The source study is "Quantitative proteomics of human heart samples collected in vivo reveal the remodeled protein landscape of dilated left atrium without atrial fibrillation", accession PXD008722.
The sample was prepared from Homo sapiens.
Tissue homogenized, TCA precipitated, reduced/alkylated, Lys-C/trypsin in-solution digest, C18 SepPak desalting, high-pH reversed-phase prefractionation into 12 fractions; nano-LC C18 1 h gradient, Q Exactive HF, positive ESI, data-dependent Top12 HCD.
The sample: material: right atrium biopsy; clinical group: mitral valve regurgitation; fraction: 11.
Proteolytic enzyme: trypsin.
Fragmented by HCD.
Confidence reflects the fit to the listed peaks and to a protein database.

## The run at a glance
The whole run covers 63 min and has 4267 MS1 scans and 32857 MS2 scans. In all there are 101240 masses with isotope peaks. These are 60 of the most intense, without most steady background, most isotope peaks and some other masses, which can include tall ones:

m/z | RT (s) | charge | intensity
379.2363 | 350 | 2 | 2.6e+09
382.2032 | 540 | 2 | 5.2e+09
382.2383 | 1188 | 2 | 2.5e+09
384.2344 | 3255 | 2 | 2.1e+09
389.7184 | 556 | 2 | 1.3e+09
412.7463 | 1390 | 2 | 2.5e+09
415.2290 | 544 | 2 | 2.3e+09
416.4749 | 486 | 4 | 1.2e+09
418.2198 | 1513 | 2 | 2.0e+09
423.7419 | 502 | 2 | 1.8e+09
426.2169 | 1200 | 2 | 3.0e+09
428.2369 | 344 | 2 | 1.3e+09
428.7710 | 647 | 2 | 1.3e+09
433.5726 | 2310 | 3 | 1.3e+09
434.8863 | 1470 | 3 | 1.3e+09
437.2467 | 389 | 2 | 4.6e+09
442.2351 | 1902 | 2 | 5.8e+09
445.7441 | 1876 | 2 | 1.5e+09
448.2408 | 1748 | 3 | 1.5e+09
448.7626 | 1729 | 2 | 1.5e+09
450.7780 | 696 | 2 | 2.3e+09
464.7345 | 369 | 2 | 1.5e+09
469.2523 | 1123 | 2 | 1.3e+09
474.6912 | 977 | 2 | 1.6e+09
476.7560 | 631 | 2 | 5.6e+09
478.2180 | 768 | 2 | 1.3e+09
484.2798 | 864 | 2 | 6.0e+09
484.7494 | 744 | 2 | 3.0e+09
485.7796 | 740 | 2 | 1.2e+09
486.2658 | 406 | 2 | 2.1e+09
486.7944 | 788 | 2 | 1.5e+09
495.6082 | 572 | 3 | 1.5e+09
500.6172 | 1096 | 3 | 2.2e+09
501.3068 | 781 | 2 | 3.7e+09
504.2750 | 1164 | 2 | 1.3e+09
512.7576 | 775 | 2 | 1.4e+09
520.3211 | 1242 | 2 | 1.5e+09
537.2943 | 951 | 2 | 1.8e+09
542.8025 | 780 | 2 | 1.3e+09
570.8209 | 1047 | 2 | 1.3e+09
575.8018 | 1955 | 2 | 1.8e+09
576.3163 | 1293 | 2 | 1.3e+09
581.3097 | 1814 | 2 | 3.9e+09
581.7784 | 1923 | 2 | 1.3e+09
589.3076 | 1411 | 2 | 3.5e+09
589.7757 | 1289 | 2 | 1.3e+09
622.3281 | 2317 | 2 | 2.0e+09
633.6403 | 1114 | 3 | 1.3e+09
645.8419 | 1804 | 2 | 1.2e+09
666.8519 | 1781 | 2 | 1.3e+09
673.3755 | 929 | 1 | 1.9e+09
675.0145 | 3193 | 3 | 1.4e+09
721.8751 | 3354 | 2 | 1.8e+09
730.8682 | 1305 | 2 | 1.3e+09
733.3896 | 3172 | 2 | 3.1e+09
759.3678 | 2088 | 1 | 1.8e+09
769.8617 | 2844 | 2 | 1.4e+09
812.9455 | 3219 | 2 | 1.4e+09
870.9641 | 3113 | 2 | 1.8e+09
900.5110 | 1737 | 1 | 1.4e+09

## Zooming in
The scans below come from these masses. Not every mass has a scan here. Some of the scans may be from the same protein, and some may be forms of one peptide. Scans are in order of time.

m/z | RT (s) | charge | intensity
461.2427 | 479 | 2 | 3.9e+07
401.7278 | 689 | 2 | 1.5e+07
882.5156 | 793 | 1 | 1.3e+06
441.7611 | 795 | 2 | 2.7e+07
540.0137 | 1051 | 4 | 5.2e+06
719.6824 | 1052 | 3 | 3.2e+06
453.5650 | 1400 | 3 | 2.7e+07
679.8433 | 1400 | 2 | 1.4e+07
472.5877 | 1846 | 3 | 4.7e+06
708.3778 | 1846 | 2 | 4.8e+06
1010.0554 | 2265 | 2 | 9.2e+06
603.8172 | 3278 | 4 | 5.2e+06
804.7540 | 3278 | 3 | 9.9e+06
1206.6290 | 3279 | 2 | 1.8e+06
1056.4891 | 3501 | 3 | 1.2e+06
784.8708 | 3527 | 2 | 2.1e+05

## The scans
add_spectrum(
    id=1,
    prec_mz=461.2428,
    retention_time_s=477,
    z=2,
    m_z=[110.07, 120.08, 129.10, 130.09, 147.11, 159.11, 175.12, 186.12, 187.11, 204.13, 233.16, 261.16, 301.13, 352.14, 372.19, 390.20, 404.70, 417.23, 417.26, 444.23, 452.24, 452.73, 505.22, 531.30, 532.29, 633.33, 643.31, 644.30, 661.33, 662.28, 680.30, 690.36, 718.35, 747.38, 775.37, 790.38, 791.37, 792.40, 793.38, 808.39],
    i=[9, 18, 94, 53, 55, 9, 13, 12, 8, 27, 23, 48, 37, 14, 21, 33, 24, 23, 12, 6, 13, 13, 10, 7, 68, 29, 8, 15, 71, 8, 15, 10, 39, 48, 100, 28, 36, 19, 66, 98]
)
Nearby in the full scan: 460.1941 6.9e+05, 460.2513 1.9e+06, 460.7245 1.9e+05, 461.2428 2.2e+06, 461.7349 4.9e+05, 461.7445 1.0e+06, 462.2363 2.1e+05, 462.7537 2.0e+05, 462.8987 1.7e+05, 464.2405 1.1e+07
Ion assignments: 147.11 -> y1, 204.13 -> y2, 390.20 -> y4, 505.22 -> y5, 808.39 -> y7, 404.70 -> y7^2+, 261.16 -> b2, 417.26 -> b3, 532.29 -> b4, 661.33 -> b5, 718.35 -> b6, 775.37 -> b7, 129.10 -> y1-H2O, 130.09 -> y1-NH3, 186.12 -> y2-H2O, 187.11 -> y2-NH3, 372.19 -> y4-H2O, 790.38 -> y7-H2O, 791.37 -> y7-NH3, 643.31 -> b5-H2O, 644.30 -> b5-NH3, 233.16 -> a2, 633.33 -> a5, 690.36 -> a6, 747.38 -> a7, 452.24 -> p-H2O^2+, 452.73 -> p-NH3^2+, 120.08 -> F immonium
Likeliest peptide: IFRDEGGK, 0.99

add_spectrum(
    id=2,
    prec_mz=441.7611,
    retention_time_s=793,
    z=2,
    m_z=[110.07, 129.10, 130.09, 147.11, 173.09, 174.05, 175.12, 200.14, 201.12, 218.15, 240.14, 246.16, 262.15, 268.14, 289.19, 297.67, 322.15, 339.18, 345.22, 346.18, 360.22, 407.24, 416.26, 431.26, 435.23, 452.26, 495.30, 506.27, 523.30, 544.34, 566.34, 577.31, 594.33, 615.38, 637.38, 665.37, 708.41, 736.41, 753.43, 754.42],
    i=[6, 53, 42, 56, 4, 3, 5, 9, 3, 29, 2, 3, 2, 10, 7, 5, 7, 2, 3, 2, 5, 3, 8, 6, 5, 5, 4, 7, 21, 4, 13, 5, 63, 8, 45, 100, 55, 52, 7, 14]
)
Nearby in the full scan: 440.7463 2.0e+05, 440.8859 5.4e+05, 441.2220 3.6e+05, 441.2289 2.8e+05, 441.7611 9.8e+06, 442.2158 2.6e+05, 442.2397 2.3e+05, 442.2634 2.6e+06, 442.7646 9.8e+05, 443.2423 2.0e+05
Ion assignments: 147.11 -> y1, 218.15 -> y2, 289.19 -> y3, 360.22 -> y4, 431.26 -> y5, 544.34 -> y6, 615.38 -> y7, 268.14 -> b2, 339.18 -> b3, 452.26 -> b4, 523.30 -> b5, 262.15 -> b5^2+, 594.33 -> b6, 297.67 -> b6^2+, 665.37 -> b7, 736.41 -> b8, 129.10 -> y1-H2O, 130.09 -> y1-NH3, 200.14 -> y2-H2O, 201.12 -> y2-NH3, 322.15 -> b3-NH3, 435.23 -> b4-NH3, 506.27 -> b5-NH3, 577.31 -> b6-NH3, 240.14 -> a2, 495.30 -> a5, 566.34 -> a6, 637.38 -> a7, 708.41 -> a8
Likeliest peptide: [Gln->pyro-Glu]-QRALAAAAK, 0.99

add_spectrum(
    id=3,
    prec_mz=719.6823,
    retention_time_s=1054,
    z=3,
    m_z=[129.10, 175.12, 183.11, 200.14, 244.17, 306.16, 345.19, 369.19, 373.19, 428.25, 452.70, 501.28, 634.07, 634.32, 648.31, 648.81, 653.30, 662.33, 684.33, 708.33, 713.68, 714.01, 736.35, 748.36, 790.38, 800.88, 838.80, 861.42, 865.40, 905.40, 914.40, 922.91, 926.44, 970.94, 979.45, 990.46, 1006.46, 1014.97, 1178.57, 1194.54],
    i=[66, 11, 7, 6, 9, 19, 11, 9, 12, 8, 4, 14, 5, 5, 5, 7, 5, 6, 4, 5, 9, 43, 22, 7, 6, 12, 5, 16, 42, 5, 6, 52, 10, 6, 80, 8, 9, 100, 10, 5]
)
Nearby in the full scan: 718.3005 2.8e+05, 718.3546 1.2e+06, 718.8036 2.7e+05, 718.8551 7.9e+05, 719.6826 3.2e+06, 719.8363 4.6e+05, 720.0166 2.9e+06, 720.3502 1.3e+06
Ion assignments: 175.12 -> y1, 306.16 -> y2, 662.33 -> y5, 790.38 -> y6, 861.42 -> y7, 990.46 -> y8, 736.35 -> y12^2+, 800.88 -> y13^2+, 865.40 -> y14^2+, 922.91 -> y15^2+, 979.45 -> y16^2+, 653.30 -> y16^3+, 1014.97 -> y17^2+, 200.14 -> b2, 428.25 -> b4, 648.81 -> b11^2+, 684.33 -> b12^2+, 748.36 -> b13^2+, 926.44 -> b16^2+, 914.40 -> y15-NH3^2+, 970.94 -> y16-NH3^2+, 1006.46 -> y17-NH3^2+, 183.11 -> b2-NH3, 713.68 -> p-H2O^3+, 714.01 -> p-NH3^3+, 345.19 -> int TRS
Likeliest peptide: KALDEETRSHEAQVQEMR, 0.99

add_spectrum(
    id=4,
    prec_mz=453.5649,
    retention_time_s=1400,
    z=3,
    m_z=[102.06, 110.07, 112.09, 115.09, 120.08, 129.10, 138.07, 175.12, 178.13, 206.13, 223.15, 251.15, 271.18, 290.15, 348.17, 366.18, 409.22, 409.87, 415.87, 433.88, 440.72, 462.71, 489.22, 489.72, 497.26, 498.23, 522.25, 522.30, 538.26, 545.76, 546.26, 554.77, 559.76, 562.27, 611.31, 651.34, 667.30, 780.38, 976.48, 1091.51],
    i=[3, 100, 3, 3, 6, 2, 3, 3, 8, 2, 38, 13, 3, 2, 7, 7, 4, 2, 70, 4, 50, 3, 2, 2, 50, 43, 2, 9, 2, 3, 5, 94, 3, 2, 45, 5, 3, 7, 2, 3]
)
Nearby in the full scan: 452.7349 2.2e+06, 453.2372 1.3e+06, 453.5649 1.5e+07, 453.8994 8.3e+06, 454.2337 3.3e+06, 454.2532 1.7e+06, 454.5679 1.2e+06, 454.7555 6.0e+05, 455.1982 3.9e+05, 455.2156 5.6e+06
Ion assignments: 522.30 -> y4, 651.34 -> y5, 780.38 -> y6, 497.26 -> y8^2+, 554.77 -> y9^2+, 611.31 -> y10^2+, 251.15 -> b2, 366.18 -> b3, 290.15 -> b5^2+, 462.71 -> b8^2+, 271.18 -> y2-NH3, 976.48 -> y8-NH3, 1091.51 -> y9-NH3, 545.76 -> y9-H2O^2+, 546.26 -> y9-NH3^2+, 348.17 -> b3-H2O, 562.27 -> b5-NH3, 223.15 -> a2, 102.06 -> E immonium, 110.07 -> H immonium, 112.09 -> R-NH3 immonium, 120.08 -> F immonium
Likeliest peptide: HIDGREESFRI, 0.99

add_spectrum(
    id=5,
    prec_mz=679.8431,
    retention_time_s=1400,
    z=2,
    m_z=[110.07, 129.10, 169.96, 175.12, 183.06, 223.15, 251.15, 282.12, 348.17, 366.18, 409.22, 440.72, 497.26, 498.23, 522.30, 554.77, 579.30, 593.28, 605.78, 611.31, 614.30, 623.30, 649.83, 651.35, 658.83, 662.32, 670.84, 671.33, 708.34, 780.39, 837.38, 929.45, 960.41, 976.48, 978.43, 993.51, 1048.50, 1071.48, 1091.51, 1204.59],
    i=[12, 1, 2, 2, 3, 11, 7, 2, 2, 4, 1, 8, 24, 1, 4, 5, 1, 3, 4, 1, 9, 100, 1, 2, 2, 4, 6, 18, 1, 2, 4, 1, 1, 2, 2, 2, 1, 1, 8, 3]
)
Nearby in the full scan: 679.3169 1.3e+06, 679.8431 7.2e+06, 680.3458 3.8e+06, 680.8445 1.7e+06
The same neutral mass as scan 4, in a different charge state and at about the same time. Shared peaks include scan 4's b2, b3, y4, y5, y6, y8^2+, y9^2+ and y10^2+.
Ion assignments: 522.30 -> y4, 651.35 -> y5, 780.39 -> y6, 993.51 -> y8, 497.26 -> y8^2+, 554.77 -> y9^2+, 611.31 -> y10^2+, 251.15 -> b2, 366.18 -> b3, 579.30 -> b5, 708.34 -> b6, 837.38 -> b7, 1071.48 -> b9, 614.30 -> b10^2+, 976.48 -> y8-NH3, 1091.51 -> y9-NH3, 1204.59 -> y10-NH3, 348.17 -> b3-H2O, 605.78 -> b10-NH3^2+, 223.15 -> a2, 670.84 -> p-H2O^2+, 671.33 -> p-NH3^2+, 110.07 -> H immonium
Likeliest peptide: HIDGREESFRI, 0.99

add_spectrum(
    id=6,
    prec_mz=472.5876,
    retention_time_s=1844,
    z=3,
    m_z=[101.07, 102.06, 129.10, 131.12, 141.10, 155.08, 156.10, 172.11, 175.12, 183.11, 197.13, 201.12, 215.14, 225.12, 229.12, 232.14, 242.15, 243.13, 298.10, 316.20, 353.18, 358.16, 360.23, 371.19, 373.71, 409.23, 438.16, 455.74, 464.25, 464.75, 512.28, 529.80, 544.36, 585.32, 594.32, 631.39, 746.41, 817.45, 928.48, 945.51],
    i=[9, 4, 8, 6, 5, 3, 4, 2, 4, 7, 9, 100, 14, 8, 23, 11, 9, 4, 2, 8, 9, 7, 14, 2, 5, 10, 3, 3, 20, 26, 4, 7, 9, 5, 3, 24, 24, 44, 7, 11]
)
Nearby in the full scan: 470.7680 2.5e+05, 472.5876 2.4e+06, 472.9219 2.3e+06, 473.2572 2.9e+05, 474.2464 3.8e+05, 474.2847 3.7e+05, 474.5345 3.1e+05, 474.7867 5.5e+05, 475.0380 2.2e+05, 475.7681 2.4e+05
Ion assignments: 175.12 -> y1, 232.14 -> y2, 360.23 -> y3, 544.36 -> y5, 631.39 -> y6, 316.20 -> y6^2+, 746.41 -> y7, 373.71 -> y7^2+, 817.45 -> y8, 409.23 -> y8^2+, 945.51 -> y9, 529.80 -> y10^2+, 594.32 -> y11^2+, 229.12 -> b2, 358.16 -> b3, 172.11 -> y3-NH3^2+, 928.48 -> y9-NH3, 464.25 -> y9-H2O^2+, 464.75 -> y9-NH3^2+, 585.32 -> y11-H2O^2+, 201.12 -> a2, 215.14 -> int LE-CO, 225.12 -> int LE-H2O, 242.15 -> int LQ, 243.13 -> int LE, 353.18 -> int ELQ-H2O, 371.19 -> int ELQ, 101.07 -> Q immonium, 102.06 -> E immonium
Likeliest peptide: DLELQADSAIKGR, 0.99

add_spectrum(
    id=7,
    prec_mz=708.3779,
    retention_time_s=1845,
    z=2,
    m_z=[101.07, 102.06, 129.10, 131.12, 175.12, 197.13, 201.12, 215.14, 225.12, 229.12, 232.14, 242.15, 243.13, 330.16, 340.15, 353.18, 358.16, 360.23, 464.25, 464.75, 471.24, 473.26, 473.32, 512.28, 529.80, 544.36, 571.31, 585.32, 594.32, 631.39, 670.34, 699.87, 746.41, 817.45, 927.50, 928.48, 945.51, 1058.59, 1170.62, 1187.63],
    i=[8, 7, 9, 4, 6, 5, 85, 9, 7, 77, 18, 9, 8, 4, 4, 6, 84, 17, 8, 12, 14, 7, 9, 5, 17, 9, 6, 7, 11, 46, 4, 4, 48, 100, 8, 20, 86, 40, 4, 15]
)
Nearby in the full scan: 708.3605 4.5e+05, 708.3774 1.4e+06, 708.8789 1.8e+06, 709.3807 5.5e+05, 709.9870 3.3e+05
Same neutral mass as scan 6, at another charge and at about the same time. Shared peaks include scan 6's y3, y5, y6, y7, y8, y9, y10^2+ and y11^2+.
Ion assignments: 175.12 -> y1, 232.14 -> y2, 360.23 -> y3, 473.32 -> y4, 544.36 -> y5, 631.39 -> y6, 746.41 -> y7, 817.45 -> y8, 945.51 -> y9, 473.26 -> y9^2+, 1058.59 -> y10, 529.80 -> y10^2+, 1187.63 -> y11, 594.32 -> y11^2+, 229.12 -> b2, 358.16 -> b3, 471.24 -> b4, 670.34 -> b6, 927.50 -> y9-H2O, 928.48 -> y9-NH3, 464.25 -> y9-H2O^2+, 464.75 -> y9-NH3^2+, 1170.62 -> y11-NH3, 585.32 -> y11-H2O^2+, 340.15 -> b3-H2O, 201.12 -> a2, 330.16 -> a3, 699.87 -> p-NH3^2+, 215.14 -> int LE-CO, 225.12 -> int LE-H2O, 242.15 -> int LQ, 243.13 -> int LE, 101.07 -> Q immonium, 102.06 -> E immonium
Likeliest peptide: DLELQADSAIKGR, 0.99

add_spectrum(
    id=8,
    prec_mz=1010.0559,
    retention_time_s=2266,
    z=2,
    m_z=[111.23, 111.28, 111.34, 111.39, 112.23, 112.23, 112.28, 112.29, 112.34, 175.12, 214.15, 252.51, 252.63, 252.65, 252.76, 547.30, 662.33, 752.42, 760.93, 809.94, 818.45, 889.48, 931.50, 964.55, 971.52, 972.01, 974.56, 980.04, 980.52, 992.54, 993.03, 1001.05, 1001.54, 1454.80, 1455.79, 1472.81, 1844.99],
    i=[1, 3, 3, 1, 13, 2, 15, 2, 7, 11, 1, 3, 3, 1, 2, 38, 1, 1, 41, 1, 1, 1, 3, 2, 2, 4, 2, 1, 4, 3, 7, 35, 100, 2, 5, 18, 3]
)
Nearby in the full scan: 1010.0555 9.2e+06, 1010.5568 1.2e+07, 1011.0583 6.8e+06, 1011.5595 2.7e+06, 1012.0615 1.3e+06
Ion assignments: 175.12 -> y1, 547.30 -> y4, 662.33 -> y5, 931.50 -> y8, 760.93 -> y12^2+, 818.45 -> y13^2+, 889.48 -> y15^2+, 1472.81 -> b13, 1844.99 -> b16, 752.42 -> y12-NH3^2+, 809.94 -> y13-NH3^2+, 1454.80 -> b13-H2O, 1455.79 -> b13-NH3, 214.15 -> a2, 1001.05 -> p-H2O^2+, 1001.54 -> p-NH3^2+
Likeliest peptide: QIAADKQYK[Trimethyl]GIVDC[Carbamidomethyl]IVR, 0.20 / QIAADK[Trimethyl]QYKGIVDC[Carbamidomethyl]IVR, 0.15
The fragments leave the site open.

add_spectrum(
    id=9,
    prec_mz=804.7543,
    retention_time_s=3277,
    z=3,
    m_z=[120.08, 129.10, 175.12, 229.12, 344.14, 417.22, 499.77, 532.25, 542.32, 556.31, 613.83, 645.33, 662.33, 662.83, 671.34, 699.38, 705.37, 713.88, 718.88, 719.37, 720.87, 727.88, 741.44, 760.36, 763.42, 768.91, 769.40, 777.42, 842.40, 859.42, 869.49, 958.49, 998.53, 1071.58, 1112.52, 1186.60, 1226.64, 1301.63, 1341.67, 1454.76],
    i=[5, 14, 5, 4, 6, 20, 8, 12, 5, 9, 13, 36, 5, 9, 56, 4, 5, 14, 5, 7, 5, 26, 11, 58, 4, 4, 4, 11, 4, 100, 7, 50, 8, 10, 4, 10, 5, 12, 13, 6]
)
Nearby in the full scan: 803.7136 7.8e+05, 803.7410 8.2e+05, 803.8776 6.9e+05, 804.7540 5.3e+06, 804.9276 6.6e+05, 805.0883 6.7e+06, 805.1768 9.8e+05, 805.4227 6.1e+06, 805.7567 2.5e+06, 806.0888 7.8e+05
Ion assignments: 175.12 -> y1, 417.22 -> y3, 532.25 -> y4, 645.33 -> y5, 760.36 -> y6, 859.42 -> y7, 958.49 -> y8, 1071.58 -> y9, 1186.60 -> y10, 1301.63 -> y11, 741.44 -> b6, 869.49 -> b7, 998.53 -> b8, 499.77 -> b8^2+, 556.31 -> b9^2+, 1226.64 -> b10, 613.83 -> b10^2+, 1341.67 -> b11, 671.34 -> b11^2+, 1454.76 -> b12, 727.88 -> b12^2+, 777.42 -> b13^2+, 842.40 -> y7-NH3, 662.33 -> b11-H2O^2+, 662.83 -> b11-NH3^2+, 718.88 -> b12-H2O^2+, 719.37 -> b12-NH3^2+, 768.91 -> b13-NH3^2+, 229.12 -> int LD, 344.14 -> int LDD
Likeliest peptide: TKNRLQQELDDLVVDLDNQR, 0.99

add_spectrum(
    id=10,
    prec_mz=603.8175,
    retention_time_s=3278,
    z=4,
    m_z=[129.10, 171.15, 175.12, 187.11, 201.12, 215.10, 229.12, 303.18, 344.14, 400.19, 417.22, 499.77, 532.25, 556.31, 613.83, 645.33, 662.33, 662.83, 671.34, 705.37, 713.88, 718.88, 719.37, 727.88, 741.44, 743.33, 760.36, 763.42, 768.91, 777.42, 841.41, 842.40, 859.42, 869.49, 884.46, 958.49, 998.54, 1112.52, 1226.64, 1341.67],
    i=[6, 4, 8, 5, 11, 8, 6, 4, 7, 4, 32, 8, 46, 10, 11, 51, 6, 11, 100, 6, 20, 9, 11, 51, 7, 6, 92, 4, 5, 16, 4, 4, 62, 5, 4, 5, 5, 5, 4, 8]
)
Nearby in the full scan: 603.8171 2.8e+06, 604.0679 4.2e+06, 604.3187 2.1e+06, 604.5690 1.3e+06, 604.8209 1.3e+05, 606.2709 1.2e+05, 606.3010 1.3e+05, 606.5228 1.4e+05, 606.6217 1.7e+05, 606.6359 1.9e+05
Same neutral mass as scan 9, in a different charge state and at about the same time. Recurring here: scan 9's b13^2+, y1, y3, y4, y5, y6, y7 and y8.
Ion assignments: 175.12 -> y1, 303.18 -> y2, 417.22 -> y3, 532.25 -> y4, 645.33 -> y5, 760.36 -> y6, 859.42 -> y7, 958.49 -> y8, 741.44 -> b6, 869.49 -> b7, 998.54 -> b8, 499.77 -> b8^2+, 556.31 -> b9^2+, 1226.64 -> b10, 613.83 -> b10^2+, 1341.67 -> b11, 671.34 -> b11^2+, 727.88 -> b12^2+, 777.42 -> b13^2+, 884.46 -> b15^2+, 400.19 -> y3-NH3, 743.33 -> y6-NH3, 841.41 -> y7-H2O, 842.40 -> y7-NH3, 662.33 -> b11-H2O^2+, 662.83 -> b11-NH3^2+, 718.88 -> b12-H2O^2+, 719.37 -> b12-NH3^2+, 768.91 -> b13-NH3^2+, 187.11 -> int VD-CO, 201.12 -> int LD-CO, 215.10 -> int VD, 229.12 -> int LD, 344.14 -> int LDD
Likeliest peptide: TKNRLQQELDDLVVDLDNQR, 0.99

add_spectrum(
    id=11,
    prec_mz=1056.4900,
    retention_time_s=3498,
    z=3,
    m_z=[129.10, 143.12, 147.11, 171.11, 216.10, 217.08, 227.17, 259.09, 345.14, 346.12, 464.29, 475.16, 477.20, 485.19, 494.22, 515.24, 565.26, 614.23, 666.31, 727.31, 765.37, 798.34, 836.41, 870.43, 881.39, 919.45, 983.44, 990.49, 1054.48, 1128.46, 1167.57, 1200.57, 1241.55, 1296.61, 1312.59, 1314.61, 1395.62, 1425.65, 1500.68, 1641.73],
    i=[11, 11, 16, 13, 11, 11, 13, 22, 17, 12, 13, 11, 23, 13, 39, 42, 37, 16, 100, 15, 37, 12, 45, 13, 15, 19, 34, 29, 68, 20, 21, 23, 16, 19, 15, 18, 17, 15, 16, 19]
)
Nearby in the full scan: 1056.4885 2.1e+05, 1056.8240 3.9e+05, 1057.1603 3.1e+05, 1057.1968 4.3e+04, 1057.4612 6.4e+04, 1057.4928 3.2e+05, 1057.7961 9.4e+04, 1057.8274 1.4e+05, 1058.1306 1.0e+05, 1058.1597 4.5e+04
Ion assignments: 147.11 -> y1, 494.22 -> y3, 565.26 -> y4, 666.31 -> y5, 765.37 -> y6, 836.41 -> y7, 1054.48 -> y9, 1167.57 -> y10, 1296.61 -> y11, 1425.65 -> y12, 1641.73 -> y14, 171.11 -> b2, 515.24 -> b5, 1128.46 -> b10, 1241.55 -> b11, 1312.59 -> b12, 129.10 -> y1-H2O, 477.20 -> y3-NH3, 919.45 -> y8-CH4SO, 990.49 -> y9-CH4SO, 1395.62 -> b13-H2O, 143.12 -> a2, 216.10 -> int TN, 217.08 -> int SE, 259.09 -> int EE, 345.14 -> int TNE, 346.12 -> int SEE, 475.16 -> int SEEE, 485.19 -> int EPEE, 614.23 -> int PEEEE, 727.31 -> int PEEEEL
Likeliest peptide: AVTNEPEEEELATLSEEEIAM[Oxidation]AVTAW[Dioxidation]EK, 0.90

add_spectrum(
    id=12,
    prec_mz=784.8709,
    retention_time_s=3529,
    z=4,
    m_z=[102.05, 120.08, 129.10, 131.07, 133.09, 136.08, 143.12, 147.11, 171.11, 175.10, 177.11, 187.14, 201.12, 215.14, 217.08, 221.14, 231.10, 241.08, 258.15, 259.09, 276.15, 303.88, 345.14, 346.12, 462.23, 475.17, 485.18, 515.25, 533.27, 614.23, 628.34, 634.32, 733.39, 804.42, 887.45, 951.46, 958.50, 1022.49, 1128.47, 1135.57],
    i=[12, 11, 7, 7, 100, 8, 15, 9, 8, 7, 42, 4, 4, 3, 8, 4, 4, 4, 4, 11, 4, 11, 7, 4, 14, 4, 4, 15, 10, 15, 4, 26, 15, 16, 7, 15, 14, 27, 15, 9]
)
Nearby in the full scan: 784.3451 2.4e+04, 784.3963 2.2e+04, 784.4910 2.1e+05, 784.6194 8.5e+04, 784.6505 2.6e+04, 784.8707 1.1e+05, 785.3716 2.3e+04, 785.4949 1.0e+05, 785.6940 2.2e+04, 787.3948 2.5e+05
Ion assignments: 147.11 -> y1, 276.15 -> y2, 462.23 -> y3, 533.27 -> y4, 634.32 -> y5, 733.39 -> y6, 804.42 -> y7, 951.46 -> y8, 1022.49 -> y9, 1135.57 -> y10, 171.11 -> b2, 515.25 -> b5, 1128.47 -> b10, 129.10 -> y1-H2O, 258.15 -> y2-H2O, 887.45 -> y8-CH4SO, 958.50 -> y9-CH4SO, 143.12 -> a2, 345.14 -> int TNE, 346.12 -> int SEE, 475.17 -> int SEEE, 485.18 -> int EPEE, 614.23 -> int PEEEE, 102.05 -> E immonium
Likeliest peptide: AVTNEPEEEELATLSEEEIAM[Oxidation]AVTAWEK via the M+1 peak, 0.90

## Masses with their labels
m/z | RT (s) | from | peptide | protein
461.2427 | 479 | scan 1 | IFRDEGGK | SLC25A6
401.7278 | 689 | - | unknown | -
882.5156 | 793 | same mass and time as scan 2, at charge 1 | [Gln->pyro-Glu]-QRALAAAAK | MYH11
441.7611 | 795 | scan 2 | [Gln->pyro-Glu]-QRALAAAAK | MYH11
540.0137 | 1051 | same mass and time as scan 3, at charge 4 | KALDEETRSHEAQVQEMR | MYH11
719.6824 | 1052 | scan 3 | KALDEETRSHEAQVQEMR | MYH11
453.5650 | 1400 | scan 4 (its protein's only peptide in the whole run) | HIDGREESFRI | BCKDK (rests on one peptide)
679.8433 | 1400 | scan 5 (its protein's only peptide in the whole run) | HIDGREESFRI | BCKDK (rests on one peptide)
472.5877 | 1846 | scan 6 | DLELQADSAIKGR | MYH11
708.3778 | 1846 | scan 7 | DLELQADSAIKGR | MYH11
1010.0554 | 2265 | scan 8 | QIAADKQYK[Trimethyl]GIVDC[Carbamidomethyl]IVR (only a guess) | SLC25A6, if the peptide is right
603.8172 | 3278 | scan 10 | TKNRLQQELDDLVVDLDNQR | MYH11
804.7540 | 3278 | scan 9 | TKNRLQQELDDLVVDLDNQR | MYH11
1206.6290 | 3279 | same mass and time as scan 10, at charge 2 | TKNRLQQELDDLVVDLDNQR | MYH11
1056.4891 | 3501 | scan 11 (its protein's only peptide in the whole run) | AVTNEPEEEELATLSEEEIAM[Oxidation]AVTAW[Dioxidation]EK | MARS1 (rests on one peptide)
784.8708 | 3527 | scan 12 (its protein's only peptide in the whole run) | AVTNEPEEEELATLSEEEIAM[Oxidation]AVTAWEK via the M+1 peak | MARS1 (rests on one peptide)

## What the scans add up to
- Scans 2, 3, 6, 7, 9 and 10: 4 peptides of Myosin-11 (MYH11, P35749). These scans cover residues 1181-1198, 1421-1440, 1611-1619 and 1628-1640 of its 1972 residues.